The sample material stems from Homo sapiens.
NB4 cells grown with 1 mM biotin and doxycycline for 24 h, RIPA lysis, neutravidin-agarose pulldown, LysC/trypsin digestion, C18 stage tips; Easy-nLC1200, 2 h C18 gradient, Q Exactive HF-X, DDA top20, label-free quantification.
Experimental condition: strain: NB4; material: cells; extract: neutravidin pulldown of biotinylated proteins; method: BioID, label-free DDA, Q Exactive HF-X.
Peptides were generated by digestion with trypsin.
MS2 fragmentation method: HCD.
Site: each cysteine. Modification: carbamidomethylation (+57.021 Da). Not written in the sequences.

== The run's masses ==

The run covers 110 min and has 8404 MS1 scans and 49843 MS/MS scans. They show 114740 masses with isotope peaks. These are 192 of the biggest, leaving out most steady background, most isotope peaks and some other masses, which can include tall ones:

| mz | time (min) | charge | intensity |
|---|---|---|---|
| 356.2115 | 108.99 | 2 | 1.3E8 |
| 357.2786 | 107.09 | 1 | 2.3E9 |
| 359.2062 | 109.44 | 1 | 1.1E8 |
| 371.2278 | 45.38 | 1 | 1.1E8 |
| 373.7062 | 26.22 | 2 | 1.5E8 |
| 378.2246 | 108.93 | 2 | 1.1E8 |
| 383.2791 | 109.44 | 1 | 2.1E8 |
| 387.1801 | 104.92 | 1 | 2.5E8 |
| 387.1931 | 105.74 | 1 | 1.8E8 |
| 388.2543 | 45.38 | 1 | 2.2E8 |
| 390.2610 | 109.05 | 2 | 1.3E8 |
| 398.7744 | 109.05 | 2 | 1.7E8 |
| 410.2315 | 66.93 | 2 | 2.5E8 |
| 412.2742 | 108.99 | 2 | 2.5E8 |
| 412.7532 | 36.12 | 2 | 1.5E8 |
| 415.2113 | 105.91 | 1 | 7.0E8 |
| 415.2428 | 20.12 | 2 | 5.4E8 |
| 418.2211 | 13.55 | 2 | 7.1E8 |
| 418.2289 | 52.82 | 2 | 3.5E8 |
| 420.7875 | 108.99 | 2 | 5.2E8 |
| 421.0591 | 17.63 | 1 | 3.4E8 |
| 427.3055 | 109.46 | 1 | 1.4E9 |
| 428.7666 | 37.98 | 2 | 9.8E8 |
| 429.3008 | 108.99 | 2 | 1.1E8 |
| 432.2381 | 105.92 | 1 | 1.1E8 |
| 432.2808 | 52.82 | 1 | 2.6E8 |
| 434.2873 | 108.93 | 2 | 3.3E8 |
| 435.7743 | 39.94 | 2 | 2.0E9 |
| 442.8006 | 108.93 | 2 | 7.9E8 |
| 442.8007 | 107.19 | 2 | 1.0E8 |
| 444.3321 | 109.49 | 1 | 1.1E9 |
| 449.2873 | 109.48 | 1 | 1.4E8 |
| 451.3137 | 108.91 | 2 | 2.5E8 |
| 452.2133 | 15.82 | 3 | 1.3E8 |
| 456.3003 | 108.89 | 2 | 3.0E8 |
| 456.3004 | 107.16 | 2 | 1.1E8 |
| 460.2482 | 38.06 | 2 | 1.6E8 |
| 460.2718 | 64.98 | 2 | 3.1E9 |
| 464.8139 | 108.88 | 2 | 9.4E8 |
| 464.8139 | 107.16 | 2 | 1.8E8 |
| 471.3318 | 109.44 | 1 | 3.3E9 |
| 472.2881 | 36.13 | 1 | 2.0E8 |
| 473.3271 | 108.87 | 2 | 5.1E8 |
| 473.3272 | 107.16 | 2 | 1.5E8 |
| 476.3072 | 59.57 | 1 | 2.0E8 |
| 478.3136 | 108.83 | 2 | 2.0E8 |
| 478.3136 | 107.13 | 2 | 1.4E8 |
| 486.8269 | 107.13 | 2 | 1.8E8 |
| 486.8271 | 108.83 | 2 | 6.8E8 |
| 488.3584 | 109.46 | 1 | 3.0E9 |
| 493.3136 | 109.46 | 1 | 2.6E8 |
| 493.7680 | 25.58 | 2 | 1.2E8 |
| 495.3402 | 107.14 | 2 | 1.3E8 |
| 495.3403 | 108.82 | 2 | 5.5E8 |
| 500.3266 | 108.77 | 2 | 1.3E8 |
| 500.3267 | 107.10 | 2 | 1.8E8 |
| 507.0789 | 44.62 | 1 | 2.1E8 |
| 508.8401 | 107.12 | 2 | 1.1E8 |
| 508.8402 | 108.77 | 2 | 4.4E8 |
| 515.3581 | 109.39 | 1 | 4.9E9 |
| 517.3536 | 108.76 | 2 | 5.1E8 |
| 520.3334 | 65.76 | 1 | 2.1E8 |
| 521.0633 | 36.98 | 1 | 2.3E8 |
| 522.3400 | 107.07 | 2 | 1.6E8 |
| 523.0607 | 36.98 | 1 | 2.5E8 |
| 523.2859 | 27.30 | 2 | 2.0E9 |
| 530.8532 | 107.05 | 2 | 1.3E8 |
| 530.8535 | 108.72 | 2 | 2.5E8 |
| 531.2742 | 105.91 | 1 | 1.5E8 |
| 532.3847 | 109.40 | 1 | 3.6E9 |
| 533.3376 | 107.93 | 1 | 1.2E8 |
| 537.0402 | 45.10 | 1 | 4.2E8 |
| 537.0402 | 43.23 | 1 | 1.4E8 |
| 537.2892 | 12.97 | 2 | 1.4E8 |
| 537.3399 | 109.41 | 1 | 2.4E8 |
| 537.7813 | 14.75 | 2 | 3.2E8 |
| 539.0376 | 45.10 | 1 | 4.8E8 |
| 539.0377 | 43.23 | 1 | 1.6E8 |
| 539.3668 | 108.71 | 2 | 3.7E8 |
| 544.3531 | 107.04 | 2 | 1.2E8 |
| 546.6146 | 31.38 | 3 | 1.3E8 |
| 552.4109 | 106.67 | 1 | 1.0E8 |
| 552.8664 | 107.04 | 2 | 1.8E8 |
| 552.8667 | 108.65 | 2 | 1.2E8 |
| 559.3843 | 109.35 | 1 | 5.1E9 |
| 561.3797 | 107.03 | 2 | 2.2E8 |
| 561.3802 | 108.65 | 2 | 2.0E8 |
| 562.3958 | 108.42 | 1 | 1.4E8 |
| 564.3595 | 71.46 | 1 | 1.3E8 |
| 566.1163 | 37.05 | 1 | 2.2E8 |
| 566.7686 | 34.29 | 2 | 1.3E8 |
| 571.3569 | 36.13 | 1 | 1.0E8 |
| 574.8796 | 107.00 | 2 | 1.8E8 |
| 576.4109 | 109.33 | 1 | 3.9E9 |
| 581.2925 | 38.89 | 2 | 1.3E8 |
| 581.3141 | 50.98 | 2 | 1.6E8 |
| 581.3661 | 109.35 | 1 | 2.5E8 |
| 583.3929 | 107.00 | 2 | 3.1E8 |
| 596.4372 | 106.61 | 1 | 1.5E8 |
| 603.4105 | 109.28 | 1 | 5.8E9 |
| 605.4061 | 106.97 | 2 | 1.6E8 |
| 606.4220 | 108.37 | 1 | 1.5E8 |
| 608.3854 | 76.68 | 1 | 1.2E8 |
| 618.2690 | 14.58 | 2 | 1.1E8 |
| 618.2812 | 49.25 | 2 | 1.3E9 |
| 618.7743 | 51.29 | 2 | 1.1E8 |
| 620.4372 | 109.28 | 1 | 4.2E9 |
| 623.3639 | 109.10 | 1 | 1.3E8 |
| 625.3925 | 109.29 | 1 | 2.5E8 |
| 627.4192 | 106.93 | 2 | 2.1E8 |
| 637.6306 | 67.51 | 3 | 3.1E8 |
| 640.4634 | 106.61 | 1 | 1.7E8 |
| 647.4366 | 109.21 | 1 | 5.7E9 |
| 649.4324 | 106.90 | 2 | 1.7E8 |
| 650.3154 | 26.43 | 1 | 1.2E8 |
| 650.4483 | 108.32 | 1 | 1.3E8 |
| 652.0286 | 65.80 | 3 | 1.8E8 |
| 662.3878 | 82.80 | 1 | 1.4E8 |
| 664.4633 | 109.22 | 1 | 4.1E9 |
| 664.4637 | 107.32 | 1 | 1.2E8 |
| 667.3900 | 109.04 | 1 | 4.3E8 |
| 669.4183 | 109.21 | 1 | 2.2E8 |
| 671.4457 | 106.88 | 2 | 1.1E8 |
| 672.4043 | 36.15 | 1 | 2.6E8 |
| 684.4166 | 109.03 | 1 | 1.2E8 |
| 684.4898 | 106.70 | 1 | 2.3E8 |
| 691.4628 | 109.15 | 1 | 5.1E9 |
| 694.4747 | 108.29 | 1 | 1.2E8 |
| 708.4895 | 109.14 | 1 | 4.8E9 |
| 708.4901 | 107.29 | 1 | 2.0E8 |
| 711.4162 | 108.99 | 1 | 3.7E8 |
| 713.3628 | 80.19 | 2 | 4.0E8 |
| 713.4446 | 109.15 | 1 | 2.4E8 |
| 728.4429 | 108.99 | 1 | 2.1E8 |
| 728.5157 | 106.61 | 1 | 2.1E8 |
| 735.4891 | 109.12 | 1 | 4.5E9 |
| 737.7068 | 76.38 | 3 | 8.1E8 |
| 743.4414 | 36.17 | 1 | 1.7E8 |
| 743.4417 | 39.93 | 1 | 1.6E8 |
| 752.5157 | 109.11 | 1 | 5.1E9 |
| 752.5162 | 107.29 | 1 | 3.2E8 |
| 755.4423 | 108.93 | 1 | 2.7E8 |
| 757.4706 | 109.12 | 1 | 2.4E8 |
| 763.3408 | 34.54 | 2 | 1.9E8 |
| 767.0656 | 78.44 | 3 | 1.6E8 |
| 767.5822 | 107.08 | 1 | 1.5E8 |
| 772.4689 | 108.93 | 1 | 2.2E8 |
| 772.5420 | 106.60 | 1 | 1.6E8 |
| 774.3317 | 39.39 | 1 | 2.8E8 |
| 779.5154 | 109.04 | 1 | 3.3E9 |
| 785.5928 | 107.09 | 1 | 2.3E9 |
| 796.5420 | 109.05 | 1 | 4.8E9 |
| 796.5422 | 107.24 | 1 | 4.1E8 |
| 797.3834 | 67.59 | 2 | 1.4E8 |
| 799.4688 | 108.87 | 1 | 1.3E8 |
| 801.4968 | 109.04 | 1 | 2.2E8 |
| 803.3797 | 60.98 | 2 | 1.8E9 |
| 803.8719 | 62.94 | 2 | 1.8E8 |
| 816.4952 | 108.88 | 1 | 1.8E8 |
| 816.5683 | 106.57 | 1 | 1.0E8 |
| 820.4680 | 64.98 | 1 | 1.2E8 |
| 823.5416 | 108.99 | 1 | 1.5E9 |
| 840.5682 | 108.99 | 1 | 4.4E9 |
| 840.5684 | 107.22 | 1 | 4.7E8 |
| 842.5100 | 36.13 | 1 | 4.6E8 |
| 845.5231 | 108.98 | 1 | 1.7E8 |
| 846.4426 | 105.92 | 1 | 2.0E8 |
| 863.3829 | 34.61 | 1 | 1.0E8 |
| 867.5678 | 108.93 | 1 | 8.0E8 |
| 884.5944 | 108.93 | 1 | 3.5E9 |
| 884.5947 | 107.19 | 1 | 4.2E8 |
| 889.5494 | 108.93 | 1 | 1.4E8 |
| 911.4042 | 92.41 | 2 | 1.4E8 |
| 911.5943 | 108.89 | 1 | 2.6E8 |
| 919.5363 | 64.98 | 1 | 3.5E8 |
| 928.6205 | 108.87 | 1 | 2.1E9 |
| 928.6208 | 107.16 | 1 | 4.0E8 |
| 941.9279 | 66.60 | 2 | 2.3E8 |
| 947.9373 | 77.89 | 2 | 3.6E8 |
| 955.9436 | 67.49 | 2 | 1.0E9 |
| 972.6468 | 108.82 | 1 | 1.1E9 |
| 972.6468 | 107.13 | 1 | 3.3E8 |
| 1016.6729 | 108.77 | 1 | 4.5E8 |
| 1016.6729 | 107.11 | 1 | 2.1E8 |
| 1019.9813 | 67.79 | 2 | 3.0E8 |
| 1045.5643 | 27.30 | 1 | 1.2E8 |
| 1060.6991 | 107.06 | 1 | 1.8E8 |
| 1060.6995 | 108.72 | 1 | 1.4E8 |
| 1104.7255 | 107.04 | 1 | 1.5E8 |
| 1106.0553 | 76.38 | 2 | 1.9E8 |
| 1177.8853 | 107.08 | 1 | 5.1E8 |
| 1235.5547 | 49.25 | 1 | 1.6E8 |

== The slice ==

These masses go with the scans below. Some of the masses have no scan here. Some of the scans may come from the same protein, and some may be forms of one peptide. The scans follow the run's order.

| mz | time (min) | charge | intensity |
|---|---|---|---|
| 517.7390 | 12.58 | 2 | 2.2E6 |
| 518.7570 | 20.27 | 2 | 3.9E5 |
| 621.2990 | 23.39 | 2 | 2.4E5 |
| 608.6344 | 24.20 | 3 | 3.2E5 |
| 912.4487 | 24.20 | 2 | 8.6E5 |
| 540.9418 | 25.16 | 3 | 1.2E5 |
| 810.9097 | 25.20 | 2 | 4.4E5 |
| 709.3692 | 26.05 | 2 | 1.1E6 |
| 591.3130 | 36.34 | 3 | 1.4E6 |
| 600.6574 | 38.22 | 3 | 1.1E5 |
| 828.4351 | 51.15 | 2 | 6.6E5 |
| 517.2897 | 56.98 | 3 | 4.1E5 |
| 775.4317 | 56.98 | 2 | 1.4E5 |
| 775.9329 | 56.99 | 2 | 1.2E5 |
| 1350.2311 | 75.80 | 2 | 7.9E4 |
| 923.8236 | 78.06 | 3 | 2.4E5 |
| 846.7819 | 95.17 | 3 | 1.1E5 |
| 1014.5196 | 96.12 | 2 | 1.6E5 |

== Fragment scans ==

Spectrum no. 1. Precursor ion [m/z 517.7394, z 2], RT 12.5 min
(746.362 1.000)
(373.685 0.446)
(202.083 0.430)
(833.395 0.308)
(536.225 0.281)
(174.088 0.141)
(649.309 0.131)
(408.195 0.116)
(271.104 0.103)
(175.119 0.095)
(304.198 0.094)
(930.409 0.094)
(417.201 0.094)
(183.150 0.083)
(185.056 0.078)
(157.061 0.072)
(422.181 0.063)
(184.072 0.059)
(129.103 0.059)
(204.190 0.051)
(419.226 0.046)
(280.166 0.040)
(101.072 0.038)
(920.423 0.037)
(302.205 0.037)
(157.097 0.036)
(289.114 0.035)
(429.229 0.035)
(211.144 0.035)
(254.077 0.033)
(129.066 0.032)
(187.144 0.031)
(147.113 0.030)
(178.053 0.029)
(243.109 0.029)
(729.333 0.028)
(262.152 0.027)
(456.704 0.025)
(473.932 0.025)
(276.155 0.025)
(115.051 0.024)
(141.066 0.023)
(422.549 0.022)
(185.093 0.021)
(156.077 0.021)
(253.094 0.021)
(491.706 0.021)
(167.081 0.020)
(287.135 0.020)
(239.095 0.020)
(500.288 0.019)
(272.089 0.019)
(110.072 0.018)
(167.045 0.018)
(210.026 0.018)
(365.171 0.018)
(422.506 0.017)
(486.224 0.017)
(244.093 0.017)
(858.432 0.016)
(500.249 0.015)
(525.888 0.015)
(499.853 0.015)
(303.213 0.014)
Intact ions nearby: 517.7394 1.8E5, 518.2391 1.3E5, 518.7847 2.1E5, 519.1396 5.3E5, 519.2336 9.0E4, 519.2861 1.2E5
Putative IDs:
  NSSPINCSR, 99%
Assigned peaks:
y1+ 175.119
y2+ 262.152
y3+ 422.181
y4+ 536.225
y5+ 649.309
y6+ 746.362
y6++ 373.685
y7+ 833.395
y7++ 417.201
y8+ 920.423
b2+ 202.083
b3+ 289.114
y6-NH3+ 729.333
y6-NH3++ 365.171
y7-H2O++ 408.195
b2-H2O+ 184.072
b2-NH3+ 185.056
b3-H2O+ 271.104
b3-NH3+ 272.089
a2+ 174.088
int SP-CO 157.097
int SP-H2O 167.081
int PI-CO 183.150
int SP 185.093
int PI 211.144

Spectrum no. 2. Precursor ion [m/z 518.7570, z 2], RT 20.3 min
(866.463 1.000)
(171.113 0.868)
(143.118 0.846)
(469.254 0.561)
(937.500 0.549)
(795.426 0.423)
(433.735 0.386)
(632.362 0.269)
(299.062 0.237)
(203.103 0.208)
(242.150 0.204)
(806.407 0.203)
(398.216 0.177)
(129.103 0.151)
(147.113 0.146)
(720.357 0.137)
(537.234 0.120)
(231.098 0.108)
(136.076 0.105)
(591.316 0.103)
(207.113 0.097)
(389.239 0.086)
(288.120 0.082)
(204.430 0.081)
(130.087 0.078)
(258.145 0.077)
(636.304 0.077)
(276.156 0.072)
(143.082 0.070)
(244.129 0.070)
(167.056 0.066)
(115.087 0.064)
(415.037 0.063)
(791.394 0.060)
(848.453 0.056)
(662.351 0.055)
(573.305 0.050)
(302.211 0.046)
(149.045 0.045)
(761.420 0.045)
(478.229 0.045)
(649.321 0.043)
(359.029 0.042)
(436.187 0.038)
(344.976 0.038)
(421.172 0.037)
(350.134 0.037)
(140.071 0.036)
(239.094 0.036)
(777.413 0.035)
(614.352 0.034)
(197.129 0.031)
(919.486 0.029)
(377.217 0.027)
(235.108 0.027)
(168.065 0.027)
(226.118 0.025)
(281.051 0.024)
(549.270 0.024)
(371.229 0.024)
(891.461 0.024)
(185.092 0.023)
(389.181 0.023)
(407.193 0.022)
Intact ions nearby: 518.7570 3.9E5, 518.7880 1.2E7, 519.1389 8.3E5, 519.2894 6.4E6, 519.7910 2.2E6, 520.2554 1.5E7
Putative IDs:
  TEGLVTCEK, 90%
Assigned peaks:
y1+ 147.113
y2+ 276.156
y3+ 436.187
y4+ 537.234
y5+ 636.304
y7+ 806.407
b2+ 231.098
b3+ 288.120
y1-H2O+ 129.103
y1-NH3+ 130.087
y2-H2O+ 258.145
a2+ 203.103
Another precursor seems to contribute: VAAYDKLEK [z=2] - b2+ 171.113, b3+ 242.150, y3+ 389.239, y5+ 632.362, b7+ 761.420, y6+ 795.426, y7+ 866.463, y8+ 937.500

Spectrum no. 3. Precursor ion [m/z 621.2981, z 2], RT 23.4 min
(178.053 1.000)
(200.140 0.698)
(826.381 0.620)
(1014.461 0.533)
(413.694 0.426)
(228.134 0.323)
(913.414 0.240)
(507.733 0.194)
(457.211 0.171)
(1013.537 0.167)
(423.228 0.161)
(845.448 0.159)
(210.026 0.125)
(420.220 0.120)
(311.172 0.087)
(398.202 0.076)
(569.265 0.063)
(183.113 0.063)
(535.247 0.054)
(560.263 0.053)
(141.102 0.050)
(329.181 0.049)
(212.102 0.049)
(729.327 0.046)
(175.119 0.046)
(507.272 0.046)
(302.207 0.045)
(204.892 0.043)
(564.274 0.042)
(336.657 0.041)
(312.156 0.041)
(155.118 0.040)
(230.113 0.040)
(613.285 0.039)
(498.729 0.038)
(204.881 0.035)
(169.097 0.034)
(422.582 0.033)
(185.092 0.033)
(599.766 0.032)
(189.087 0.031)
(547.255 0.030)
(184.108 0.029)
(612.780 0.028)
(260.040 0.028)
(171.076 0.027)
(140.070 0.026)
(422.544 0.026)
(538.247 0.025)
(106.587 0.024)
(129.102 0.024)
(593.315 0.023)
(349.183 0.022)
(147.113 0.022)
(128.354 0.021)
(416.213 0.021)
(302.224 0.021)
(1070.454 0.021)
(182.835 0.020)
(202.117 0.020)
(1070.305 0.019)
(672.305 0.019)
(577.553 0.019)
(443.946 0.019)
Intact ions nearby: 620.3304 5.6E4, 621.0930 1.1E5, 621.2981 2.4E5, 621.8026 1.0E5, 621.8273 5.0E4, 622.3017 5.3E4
Putative IDs:
  NITSPGHDASSR, 99%
Assigned peaks:
y1+ 175.119
y3+ 349.183
y4+ 420.220
y5+ 535.247
y6+ 672.305
y6++ 336.657
y7+ 729.327
y8+ 826.381
y8++ 413.694
y9+ 913.414
y9++ 457.211
y10+ 1014.461
y10++ 507.733
y11++ 564.274
b2+ 228.134
b3+ 329.181
b4+ 416.213
y10-H2O++ 498.729
b3-H2O+ 311.172
b3-NH3+ 312.156
b4-H2O+ 398.202
a2+ 200.140
parent-NH3++ 612.780
int TS-H2O 171.076
int SP 185.092
int TS 189.087
parent-NH3++ iso1 613.285

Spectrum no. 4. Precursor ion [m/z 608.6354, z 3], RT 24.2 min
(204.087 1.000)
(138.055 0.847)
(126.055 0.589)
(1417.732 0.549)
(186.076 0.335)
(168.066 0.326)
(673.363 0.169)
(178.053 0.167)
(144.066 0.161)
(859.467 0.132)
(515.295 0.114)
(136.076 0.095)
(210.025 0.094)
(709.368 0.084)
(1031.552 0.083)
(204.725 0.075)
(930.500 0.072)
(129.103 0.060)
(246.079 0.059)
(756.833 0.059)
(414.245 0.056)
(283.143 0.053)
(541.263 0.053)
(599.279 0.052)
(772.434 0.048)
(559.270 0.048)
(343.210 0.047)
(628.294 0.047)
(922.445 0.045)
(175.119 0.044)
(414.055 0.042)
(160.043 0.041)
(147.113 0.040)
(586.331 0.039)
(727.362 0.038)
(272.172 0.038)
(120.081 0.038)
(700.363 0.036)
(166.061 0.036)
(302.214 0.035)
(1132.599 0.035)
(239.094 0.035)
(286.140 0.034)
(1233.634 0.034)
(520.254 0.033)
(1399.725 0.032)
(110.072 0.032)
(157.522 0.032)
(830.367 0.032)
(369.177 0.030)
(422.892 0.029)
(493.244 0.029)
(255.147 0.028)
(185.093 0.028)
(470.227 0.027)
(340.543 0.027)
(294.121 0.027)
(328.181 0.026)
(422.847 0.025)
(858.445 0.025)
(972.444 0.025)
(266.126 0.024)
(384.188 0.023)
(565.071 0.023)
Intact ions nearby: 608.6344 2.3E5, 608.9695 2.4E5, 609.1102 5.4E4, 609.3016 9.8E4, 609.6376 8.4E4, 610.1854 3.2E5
Putative IDs:
  SPTTTASVSATAAPR plus O-linked sugar of composition HexNAc2 (+406.159 Da), site not determined, 90%
Assigned peaks:
y1+ 175.119
y2+ 272.172
y3+ 343.210
y4+ 414.245
y5+ 515.295
y6+ 586.331
y7+ 673.363
y8+ 772.434
y9+ 859.467
y10+ 930.500
y11+ 1031.552
y12+ 1132.599
y13+ 1233.634
b2+ 185.093
b3+ 286.140
b6+ 559.270
y2-NH3+ 255.147
y7-H2O++ 328.181
b4-H2O+ 369.177
b5-H2O+ 470.227
b6-H2O+ 541.263
b7-H2O+ 628.294
b8-H2O+ 727.362
HexNAc fragment oxonium 138.055
HexNAc fragment oxonium 144.066
HexNAc-2H2O oxonium 168.066
HexNAc-H2O oxonium 186.076
HexNAc oxonium 204.087
Y0++ 709.368
Y0+ 1417.732

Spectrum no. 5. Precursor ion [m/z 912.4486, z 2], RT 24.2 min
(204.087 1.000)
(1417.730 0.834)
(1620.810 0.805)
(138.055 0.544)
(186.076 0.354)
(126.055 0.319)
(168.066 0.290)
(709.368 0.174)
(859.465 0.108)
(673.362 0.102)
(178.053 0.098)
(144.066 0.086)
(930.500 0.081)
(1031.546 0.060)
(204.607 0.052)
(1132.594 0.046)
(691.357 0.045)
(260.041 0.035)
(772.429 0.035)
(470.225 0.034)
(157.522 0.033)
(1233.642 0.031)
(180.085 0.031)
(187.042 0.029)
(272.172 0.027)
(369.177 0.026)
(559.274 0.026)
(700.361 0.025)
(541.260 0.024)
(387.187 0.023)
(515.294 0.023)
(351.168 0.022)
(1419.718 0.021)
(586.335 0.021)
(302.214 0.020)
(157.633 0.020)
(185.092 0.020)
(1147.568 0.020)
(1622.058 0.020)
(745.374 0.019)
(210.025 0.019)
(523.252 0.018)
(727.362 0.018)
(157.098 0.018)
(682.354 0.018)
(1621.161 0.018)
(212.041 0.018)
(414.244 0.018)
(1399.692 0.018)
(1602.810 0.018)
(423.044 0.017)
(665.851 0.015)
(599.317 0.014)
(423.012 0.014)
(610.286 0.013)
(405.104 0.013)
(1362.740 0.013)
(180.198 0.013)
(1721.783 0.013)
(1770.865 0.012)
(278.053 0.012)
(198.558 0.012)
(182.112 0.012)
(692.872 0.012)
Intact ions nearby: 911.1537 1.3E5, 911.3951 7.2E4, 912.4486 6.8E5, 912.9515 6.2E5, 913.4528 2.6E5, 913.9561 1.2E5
Putative IDs:
  SPTTTASVSATAAPR and O-linked sugar of composition HexNAc2 (+406.159 Da), position not fixed by the fragments, 90%
Assigned peaks:
y2+ 272.172
y4+ 414.244
y5+ 515.294
y6+ 586.335
y7+ 673.362
y8+ 772.429
y9+ 859.465
y10+ 930.500
y11+ 1031.546
y12+ 1132.594
y13+ 1233.642
y14++ 665.851
b2+ 185.092
b4+ 387.187
b6+ 559.274
b8+ 745.374
b4-H2O+ 369.177
b5-H2O+ 470.225
b6-H2O+ 541.260
b8-H2O+ 727.362
a2+ 157.098
HexNAc fragment oxonium 138.055
HexNAc fragment oxonium 144.066
HexNAc-2H2O oxonium 168.066
HexNAc-H2O oxonium 186.076
HexNAc oxonium 204.087
Y0++ 709.368
Y0+ 1417.730
Y1+ 1620.810

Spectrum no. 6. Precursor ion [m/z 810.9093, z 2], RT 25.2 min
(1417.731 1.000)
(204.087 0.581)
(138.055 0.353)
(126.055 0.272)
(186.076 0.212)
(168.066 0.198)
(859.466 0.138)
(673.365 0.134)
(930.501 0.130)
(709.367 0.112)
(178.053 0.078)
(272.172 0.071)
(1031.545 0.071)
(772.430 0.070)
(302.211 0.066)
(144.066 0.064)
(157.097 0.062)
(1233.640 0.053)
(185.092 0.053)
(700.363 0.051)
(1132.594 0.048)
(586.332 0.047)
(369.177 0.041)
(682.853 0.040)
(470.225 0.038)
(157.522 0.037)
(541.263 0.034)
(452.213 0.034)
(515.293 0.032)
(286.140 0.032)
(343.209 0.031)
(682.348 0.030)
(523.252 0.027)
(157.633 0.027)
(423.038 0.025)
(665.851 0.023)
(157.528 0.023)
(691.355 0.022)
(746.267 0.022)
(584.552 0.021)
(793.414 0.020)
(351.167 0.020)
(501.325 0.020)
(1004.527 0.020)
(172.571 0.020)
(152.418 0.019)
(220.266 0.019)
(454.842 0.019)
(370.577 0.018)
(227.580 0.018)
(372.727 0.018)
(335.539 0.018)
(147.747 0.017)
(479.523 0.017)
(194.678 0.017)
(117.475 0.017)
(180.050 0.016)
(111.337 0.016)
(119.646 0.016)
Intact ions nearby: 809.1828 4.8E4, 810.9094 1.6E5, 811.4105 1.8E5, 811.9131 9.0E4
Putative IDs:
  SPTTTASVSATAAPR + O-linked sugar of composition HexNAc1 (+203.079 Da) (site open), 90%
Assigned peaks:
y2+ 272.172
y3+ 343.209
y5+ 515.293
y6+ 586.332
y7+ 673.365
y8+ 772.430
y9+ 859.466
y10+ 930.501
y11+ 1031.545
y12+ 1132.594
y13+ 1233.640
y14++ 665.851
b2+ 185.092
b3+ 286.140
b4-H2O+ 369.177
b5-H2O+ 470.225
b6-H2O+ 541.263
a2+ 157.097
HexNAc fragment oxonium 138.055
HexNAc fragment oxonium 144.066
HexNAc-2H2O oxonium 168.066
HexNAc-H2O oxonium 186.076
HexNAc oxonium 204.087
Y0++ 709.367
Y0+ 1417.731

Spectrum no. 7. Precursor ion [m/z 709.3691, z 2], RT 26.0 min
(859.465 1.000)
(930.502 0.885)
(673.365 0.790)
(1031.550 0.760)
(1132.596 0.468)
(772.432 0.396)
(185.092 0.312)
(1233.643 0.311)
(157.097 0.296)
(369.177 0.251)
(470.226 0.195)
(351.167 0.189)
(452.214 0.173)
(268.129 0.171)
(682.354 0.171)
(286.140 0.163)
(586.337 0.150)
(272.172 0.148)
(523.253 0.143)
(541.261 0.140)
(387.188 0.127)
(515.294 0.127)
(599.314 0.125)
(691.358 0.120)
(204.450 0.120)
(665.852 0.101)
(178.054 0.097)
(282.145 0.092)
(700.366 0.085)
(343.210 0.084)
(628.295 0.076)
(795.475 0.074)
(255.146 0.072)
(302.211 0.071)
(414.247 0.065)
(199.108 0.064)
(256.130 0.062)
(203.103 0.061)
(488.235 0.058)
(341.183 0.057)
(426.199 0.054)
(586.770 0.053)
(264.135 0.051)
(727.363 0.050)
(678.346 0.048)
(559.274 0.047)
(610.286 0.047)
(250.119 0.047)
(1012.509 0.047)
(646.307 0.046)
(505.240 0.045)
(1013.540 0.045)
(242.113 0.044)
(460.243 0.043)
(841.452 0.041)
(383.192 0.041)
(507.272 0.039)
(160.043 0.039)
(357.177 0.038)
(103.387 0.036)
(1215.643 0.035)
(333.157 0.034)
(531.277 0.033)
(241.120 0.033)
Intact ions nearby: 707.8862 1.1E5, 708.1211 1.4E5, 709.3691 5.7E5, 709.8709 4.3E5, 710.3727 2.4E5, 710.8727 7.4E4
Putative IDs:
  SPTTTASVSATAAPR, 99%
Assigned peaks:
y2+ 272.172
y3+ 343.210
y4+ 414.247
y5+ 515.294
y6+ 586.337
y7+ 673.365
y8+ 772.432
y9+ 859.465
y10+ 930.502
y11+ 1031.550
y12+ 1132.596
y13+ 1233.643
y14++ 665.852
b2+ 185.092
b3+ 286.140
b4+ 387.188
b5+ 488.235
b6+ 559.274
b7+ 646.307
y2-NH3+ 255.146
y9-H2O+ 841.452
y11-H2O+ 1013.540
y11-H2O++ 507.272
y13-H2O+ 1215.643
b3-H2O+ 268.129
b4-H2O+ 369.177
b5-H2O+ 470.226
b6-H2O+ 541.261
b7-H2O+ 628.295
b8-H2O+ 727.363
a2+ 157.097
a5+ 460.243
a6+ 531.277
parent-H2O++ 700.366
int PT 199.108
int TT 203.103
int TAAP 341.183

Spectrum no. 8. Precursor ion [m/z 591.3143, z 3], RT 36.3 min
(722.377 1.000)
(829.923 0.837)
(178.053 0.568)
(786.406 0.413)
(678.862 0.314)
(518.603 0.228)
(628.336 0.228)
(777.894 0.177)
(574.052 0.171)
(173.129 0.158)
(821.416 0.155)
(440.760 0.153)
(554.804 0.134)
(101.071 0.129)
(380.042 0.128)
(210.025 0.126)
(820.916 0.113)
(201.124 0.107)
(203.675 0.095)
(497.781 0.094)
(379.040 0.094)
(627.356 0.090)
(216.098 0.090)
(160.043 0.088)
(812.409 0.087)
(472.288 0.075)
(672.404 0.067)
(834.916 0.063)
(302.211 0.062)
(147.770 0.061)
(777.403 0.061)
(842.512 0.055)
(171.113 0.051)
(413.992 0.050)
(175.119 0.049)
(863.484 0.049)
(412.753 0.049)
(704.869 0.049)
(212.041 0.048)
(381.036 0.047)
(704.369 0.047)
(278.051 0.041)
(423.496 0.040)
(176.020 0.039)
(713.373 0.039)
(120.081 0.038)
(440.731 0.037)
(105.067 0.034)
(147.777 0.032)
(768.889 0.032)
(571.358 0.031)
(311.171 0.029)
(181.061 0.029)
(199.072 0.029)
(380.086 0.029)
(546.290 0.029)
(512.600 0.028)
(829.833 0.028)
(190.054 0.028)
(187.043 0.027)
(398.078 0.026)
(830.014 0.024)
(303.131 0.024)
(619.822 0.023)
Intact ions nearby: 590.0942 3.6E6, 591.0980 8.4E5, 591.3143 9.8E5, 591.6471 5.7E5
Putative IDs:
  ISQSTFNNPRPGQLGR, 99%
Assigned peaks:
y1+ 175.119
y6+ 627.356
y8++ 440.760
y9++ 497.781
y10++ 554.804
y11++ 628.336
y12++ 678.862
y13++ 722.377
y14++ 786.406
y15++ 829.923
b2+ 201.124
y8-NH3+ 863.484
y10-NH3++ 546.290
y11-NH3++ 619.822
y13-H2O++ 713.373
y14-H2O++ 777.403
y14-NH3++ 777.894
y15-H2O++ 820.916
y15-NH3++ 821.416
b3-H2O+ 311.171
a2+ 173.129
int LG 171.113
int SQ 216.098
int SQS 303.131
imm Q 101.071
imm F 120.081

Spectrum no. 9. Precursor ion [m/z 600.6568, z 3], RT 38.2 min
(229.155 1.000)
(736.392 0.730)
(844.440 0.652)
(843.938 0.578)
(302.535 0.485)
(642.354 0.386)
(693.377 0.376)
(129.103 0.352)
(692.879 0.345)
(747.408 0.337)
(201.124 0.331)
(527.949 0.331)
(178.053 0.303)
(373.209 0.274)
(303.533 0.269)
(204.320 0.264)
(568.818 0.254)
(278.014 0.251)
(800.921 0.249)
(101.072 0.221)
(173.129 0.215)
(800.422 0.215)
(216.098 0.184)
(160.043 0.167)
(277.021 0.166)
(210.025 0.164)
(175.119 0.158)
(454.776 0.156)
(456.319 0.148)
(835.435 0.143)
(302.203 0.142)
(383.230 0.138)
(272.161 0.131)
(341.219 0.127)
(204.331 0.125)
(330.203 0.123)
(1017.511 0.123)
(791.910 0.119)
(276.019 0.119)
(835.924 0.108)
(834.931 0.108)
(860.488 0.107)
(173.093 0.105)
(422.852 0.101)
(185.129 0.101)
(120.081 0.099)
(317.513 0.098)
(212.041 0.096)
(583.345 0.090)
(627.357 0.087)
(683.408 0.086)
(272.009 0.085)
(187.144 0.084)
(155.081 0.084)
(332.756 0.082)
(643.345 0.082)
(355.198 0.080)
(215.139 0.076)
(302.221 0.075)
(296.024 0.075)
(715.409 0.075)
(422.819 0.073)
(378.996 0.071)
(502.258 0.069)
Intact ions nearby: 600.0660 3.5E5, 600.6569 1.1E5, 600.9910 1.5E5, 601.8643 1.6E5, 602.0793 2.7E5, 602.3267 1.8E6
Compared with scan 8, this peptide measures about 28.03 Da heavier. Shared peaks include that scan's b2+, y1+ and y6+. Moved by the same mass, divided by the ion's charge: scan 8's y8++ to 454.776, y10++ to 568.818, y11++ to 642.354, y12++ to 692.879, y13++ to 736.392.
Putative IDs:
  ISQSTFNNPR[Dimethyl]PGQLGR, 85%
Assigned peaks:
y1+ 175.119
y6+ 627.357
y8++ 454.776
y10++ 568.818
y11++ 642.354
y12++ 692.879
y13++ 736.392
y14++ 800.422
y15++ 843.938
b2+ 201.124
y14-NH3++ 791.910
y15-H2O++ 834.931
a2+ 173.129
imm Q 101.072
imm F 120.081
y12++ iso1 693.377
y14++ iso1 800.921
y15-H2O++ iso1 835.435
y15++ iso1 844.440

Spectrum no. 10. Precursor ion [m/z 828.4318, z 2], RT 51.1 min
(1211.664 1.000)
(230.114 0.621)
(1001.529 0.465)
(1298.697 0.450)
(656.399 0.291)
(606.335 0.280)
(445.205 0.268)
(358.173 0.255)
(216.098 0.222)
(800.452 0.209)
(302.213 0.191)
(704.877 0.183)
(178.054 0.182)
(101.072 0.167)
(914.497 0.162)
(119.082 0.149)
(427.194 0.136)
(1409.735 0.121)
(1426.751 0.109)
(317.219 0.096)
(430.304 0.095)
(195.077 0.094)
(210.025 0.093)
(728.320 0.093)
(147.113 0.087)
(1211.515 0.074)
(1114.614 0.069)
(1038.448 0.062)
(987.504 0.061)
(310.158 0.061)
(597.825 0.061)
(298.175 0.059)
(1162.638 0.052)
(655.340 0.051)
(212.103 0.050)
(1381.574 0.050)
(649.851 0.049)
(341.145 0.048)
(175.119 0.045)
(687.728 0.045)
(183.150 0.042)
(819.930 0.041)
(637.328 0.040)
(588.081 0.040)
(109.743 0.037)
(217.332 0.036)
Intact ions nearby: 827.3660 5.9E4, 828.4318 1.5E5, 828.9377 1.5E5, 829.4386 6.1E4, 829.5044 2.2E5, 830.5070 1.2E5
Putative IDs:
  TQQSPISNGSPELGIK, 99%
Assigned peaks:
y1+ 147.113
y3+ 317.219
y4+ 430.304
y6+ 656.399
y8+ 800.452
y9+ 914.497
y10+ 1001.529
y11+ 1114.614
y12+ 1211.664
y12++ 606.335
y13+ 1298.697
y13++ 649.851
y14+ 1426.751
b2+ 230.114
b3+ 358.173
b4+ 445.205
b6+ 655.340
y12-NH3++ 597.825
y14-NH3+ 1409.735
y14-H2O++ 704.877
b2-H2O+ 212.103
b3-NH3+ 341.145
b4-H2O+ 427.194
b6-H2O+ 637.328
int QS 216.098
int SPI 298.175
imm Q 101.072

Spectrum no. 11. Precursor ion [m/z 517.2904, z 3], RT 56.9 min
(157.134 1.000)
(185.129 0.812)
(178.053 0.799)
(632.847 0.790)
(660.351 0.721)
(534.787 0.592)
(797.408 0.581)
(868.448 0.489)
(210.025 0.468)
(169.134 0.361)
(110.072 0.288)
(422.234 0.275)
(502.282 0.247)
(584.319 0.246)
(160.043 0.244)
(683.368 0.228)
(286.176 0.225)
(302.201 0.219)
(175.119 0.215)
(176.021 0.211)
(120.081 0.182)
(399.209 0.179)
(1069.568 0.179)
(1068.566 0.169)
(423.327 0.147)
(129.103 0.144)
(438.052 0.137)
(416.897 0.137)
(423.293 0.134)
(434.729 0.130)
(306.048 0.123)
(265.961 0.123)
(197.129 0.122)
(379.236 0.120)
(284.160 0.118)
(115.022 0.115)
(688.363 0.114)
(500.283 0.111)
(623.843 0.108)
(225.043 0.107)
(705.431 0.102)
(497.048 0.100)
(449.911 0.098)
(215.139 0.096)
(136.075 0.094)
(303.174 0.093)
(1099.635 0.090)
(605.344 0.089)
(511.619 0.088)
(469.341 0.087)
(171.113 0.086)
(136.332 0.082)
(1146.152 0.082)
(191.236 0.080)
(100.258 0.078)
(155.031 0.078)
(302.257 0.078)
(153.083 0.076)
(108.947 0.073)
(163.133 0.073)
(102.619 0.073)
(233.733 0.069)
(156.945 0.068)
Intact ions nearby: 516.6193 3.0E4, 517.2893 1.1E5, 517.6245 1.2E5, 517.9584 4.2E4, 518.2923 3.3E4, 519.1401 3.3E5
Putative IDs:
  ALTPVSIAHGTPVMR, 99%
Assigned peaks:
y1+ 175.119
y4+ 502.282
y6+ 660.351
y7+ 797.408
y7++ 399.209
y8+ 868.448
y8++ 434.729
y10+ 1068.566
y10++ 534.787
y11++ 584.319
y12++ 632.847
y12+++ 422.234
y13++ 683.368
b2+ 185.129
b3+ 286.176
y12-H2O++ 623.843
a2+ 157.134
parent-NH3+++ 511.619
int PV-CO 169.134
int PV 197.129
int LT 215.139
int PVS 284.160
int PVSIAH 605.344
imm H 110.072
y10+ iso1 1069.568

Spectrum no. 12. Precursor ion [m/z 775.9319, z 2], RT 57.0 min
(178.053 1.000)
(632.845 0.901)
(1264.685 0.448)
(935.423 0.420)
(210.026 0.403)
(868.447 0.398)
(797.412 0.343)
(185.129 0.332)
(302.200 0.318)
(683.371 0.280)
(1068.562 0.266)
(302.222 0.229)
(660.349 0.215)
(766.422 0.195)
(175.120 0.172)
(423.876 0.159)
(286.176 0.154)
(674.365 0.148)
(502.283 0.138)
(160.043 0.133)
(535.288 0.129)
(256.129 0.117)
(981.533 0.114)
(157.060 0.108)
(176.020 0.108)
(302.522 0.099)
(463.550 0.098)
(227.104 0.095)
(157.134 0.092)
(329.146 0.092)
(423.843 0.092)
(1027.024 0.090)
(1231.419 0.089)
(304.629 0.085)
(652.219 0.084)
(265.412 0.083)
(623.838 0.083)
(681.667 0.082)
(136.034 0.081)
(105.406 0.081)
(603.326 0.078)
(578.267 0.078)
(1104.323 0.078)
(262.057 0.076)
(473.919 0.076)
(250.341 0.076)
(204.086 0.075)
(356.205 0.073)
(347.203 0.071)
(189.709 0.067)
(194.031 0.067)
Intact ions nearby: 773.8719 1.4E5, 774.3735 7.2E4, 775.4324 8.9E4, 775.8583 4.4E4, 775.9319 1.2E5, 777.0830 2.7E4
Putative IDs:
  ALTPVSIAHGTPVMR as its M+1 isotope, 99%
Assigned peaks:
y1+ 175.120
y4+ 502.283
y5+ 603.326
y6+ 660.349
y7+ 797.412
y8+ 868.447
y9+ 981.533
y10+ 1068.562
y12+ 1264.685
y12++ 632.845
y13++ 683.371
b2+ 185.129
b3+ 286.176
y12-H2O++ 623.838
y13-H2O++ 674.365
a2+ 157.134
parent-H2O++ 766.422
int GTP 256.129

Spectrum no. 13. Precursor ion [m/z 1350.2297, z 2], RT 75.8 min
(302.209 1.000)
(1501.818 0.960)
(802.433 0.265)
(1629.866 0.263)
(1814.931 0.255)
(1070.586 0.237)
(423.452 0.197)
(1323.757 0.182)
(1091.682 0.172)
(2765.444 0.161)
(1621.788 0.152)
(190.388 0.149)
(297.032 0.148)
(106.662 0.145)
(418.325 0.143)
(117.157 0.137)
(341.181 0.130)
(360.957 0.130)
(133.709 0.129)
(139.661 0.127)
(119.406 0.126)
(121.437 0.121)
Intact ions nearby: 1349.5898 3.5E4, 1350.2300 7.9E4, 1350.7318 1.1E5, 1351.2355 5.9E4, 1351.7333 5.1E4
Putative IDs:
  ISTVAVQSVNAGAPLITSTSPTTATSPK, 60%
Assigned peaks:
y8+ 802.433
y15+ 1501.818
y17+ 1629.866
y19+ 1814.931
b11+ 1070.586

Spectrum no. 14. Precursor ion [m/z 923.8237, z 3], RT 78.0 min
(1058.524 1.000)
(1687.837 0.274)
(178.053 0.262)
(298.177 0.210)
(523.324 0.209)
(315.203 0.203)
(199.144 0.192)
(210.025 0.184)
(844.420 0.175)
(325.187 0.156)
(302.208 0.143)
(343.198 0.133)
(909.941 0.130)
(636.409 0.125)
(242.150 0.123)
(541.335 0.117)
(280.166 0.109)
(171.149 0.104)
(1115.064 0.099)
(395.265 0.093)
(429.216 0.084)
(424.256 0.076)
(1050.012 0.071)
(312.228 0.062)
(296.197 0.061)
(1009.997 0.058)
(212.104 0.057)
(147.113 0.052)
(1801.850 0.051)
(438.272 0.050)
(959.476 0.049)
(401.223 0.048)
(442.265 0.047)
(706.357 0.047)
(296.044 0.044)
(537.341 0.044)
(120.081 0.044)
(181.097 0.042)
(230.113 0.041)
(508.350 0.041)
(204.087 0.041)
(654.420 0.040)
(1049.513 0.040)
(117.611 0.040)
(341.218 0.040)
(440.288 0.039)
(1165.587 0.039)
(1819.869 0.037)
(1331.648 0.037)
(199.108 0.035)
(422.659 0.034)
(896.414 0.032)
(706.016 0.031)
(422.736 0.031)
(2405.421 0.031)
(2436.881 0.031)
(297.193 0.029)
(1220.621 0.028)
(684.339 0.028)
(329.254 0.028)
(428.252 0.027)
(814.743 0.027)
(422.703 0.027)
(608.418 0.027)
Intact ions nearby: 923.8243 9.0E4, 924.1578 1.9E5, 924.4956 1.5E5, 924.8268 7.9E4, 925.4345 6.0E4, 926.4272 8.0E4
Putative IDs:
  VVIQTIPTVMPASTENGDKITMQPAK, 90%
Assigned peaks:
y1+ 147.113
y3+ 315.203
y16+ 1687.837
y16++ 844.420
y17++ 909.941
y18++ 959.476
y19++ 1009.997
y20++ 1058.524
y21++ 1115.064
y22++ 1165.587
b2+ 199.144
b3+ 312.228
b4+ 440.288
b5+ 541.335
b6+ 654.420
y3-H2O+ 297.193
y3-NH3+ 298.177
y17-NH3+ 1801.850
y20-H2O++ 1049.513
y20-NH3++ 1050.012
y23-H2O++ 1220.621
b5-H2O+ 523.324
b6-H2O+ 636.409
a2+ 171.149
int PT-H2O 181.097
int PT 199.108
int QT-H2O 212.104
int QT 230.113
int IQ 242.150
int IQT-H2O 325.187
int VIQ 341.218
int IQT 343.198
int PTVM 429.216
int VIQT 442.265

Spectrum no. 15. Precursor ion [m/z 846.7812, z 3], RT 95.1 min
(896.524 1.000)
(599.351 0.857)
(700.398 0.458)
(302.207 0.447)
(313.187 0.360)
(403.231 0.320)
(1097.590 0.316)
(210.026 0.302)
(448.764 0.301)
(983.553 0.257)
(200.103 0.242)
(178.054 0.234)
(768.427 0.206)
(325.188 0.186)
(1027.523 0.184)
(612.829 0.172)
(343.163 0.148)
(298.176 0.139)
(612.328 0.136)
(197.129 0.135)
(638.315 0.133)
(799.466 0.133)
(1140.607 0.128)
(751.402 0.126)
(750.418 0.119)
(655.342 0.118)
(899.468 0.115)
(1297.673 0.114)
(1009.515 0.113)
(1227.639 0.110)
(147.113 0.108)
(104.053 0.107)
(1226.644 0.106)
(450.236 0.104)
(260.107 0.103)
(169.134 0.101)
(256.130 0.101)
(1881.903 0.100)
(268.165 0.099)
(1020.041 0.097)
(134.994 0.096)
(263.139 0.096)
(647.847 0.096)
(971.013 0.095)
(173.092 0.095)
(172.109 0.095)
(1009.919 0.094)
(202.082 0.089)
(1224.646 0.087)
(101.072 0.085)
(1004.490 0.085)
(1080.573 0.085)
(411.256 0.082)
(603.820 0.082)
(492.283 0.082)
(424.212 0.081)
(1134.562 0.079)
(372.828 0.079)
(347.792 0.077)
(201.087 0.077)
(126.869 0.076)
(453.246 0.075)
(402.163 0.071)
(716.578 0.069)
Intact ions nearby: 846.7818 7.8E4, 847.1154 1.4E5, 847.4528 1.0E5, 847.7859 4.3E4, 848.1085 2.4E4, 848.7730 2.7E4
Putative IDs:
  QAIINDLMQLTAENSPVTPVGAQK, 99%
Assigned peaks:
y1+ 147.113
y4+ 403.231
y6+ 599.351
y7+ 700.398
y8+ 799.466
y9+ 896.524
y9++ 448.764
y10+ 983.553
y10++ 492.283
y11+ 1097.590
y12+ 1226.644
y13+ 1297.673
b2+ 200.103
b3+ 313.187
b6+ 655.342
b7+ 768.427
b8+ 899.468
b9+ 1027.523
b10+ 1140.607
y11-NH3+ 1080.573
b6-NH3+ 638.315
b7-H2O+ 750.418
b7-NH3+ 751.402
b9-H2O+ 1009.515
b11-NH3+ 1224.646
a1+ 101.072
a2+ 172.109
int PV-CO 169.134
int TA 173.092
int PV 197.129
int AE 201.087
int NS 202.082
int MQ 260.107
int PVT 298.176
int PVGA 325.188
int IND 343.163
int AENS 402.163
int PVGAQ 453.246
imm M 104.053
y12+ iso1 1227.639

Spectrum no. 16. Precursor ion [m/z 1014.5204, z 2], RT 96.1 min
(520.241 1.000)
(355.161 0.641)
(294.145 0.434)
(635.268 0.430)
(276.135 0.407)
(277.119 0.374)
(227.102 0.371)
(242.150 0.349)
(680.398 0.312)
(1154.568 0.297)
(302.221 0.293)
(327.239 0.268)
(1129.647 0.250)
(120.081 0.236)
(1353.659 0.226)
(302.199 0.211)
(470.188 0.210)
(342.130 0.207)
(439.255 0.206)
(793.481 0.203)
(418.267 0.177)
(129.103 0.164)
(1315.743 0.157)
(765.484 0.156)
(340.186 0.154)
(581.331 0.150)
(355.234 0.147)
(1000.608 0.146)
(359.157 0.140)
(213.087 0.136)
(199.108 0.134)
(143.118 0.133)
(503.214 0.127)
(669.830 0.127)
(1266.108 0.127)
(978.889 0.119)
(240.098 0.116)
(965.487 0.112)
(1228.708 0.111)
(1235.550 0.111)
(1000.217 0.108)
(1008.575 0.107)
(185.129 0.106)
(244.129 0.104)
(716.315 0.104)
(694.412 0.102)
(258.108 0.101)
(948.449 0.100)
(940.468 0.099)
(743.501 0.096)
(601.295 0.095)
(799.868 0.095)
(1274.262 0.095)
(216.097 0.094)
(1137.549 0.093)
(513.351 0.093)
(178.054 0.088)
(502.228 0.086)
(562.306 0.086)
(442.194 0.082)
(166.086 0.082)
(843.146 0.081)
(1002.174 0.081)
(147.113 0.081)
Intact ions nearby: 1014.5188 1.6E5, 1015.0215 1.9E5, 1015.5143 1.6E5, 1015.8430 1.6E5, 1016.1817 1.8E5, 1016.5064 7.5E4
Putative IDs:
  ALGIPELVSQSQAVDPEQF, 99%
Assigned peaks:
y1+ 166.086
y2+ 294.145
y4+ 520.241
y5+ 635.268
y11+ 1235.550
b2+ 185.129
b3+ 242.150
b4+ 355.234
b6+ 581.331
b7+ 694.412
b8+ 793.481
b10+ 1008.575
y2-H2O+ 276.135
y2-NH3+ 277.119
y4-H2O+ 502.228
y4-NH3+ 503.214
a4+ 327.239
a8+ 765.484
int IPE 340.186
int DPE 342.130
int PEQ 355.161
int PELV 439.255
int DPEQ 470.188
imm F 120.081

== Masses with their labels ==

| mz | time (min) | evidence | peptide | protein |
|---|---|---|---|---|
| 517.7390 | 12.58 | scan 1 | NSSPINCSR | ELF2 |
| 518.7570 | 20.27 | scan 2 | TEGLVTCEK | ELF2 |
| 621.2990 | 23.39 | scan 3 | NITSPGHDASSR | ELF2 |
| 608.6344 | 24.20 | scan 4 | SPTTTASVSATAAPR, carrying O-linked sugar of composition HexNAc2 (+406.159 Da) at an undetermined site | ELF2 |
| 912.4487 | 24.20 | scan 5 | SPTTTASVSATAAPR + O-linked sugar of composition HexNAc2 (+406.159 Da) (site open) | ELF2 |
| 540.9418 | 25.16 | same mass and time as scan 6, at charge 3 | SPTTTASVSATAAPR with O-linked sugar of composition HexNAc1 (+203.079 Da) (unlocalised) | ELF2 |
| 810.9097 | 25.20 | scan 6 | SPTTTASVSATAAPR with O-linked sugar of composition HexNAc1 (+203.079 Da) (unlocalised) | ELF2 |
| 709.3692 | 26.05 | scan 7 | SPTTTASVSATAAPR | ELF2 |
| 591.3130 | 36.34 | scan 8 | ISQSTFNNPRPGQLGR | NCOA2 |
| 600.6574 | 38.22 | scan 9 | ISQSTFNNPR[Dimethyl]PGQLGR | NCOA2 |
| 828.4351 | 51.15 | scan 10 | TQQSPISNGSPELGIK | ELF2 |
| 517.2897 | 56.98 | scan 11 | ALTPVSIAHGTPVMR | ELF2 |
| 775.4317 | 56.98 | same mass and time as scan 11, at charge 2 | ALTPVSIAHGTPVMR | ELF2 |
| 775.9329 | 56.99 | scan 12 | ALTPVSIAHGTPVMR as its M+1 isotope | ELF2 |
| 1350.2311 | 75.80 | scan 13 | ISTVAVQSVNAGAPLITSTSPTTATSPK (uncertain) | ELF2, if the peptide is right |
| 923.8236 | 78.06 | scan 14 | VVIQTIPTVMPASTENGDKITMQPAK | ELF2 |
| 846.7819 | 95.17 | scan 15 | QAIINDLMQLTAENSPVTPVGAQK | NCOA2 |
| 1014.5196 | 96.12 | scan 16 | ALGIPELVSQSQAVDPEQF | NCOA2 |

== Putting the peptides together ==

- Scans 1, 2, 3, 4, 5, 6, 7, 10, 11, 12 and 14: 7 peptides of ETS-related transcription factor Elf-2 (ELF2, Q15723). These scans cover residues 182-197, 342-350, 360-386, 433-458, 495-509 and 585-593 of its 593 residues. Scan 13 may belong here too.
- Scans 8, 9, 15 and 16: 3 peptides of Nuclear receptor coactivator 2 (NCOA2, Q15596). These scans cover residues 837-860, 865-880 and 1099-1117 of its 1464 residues.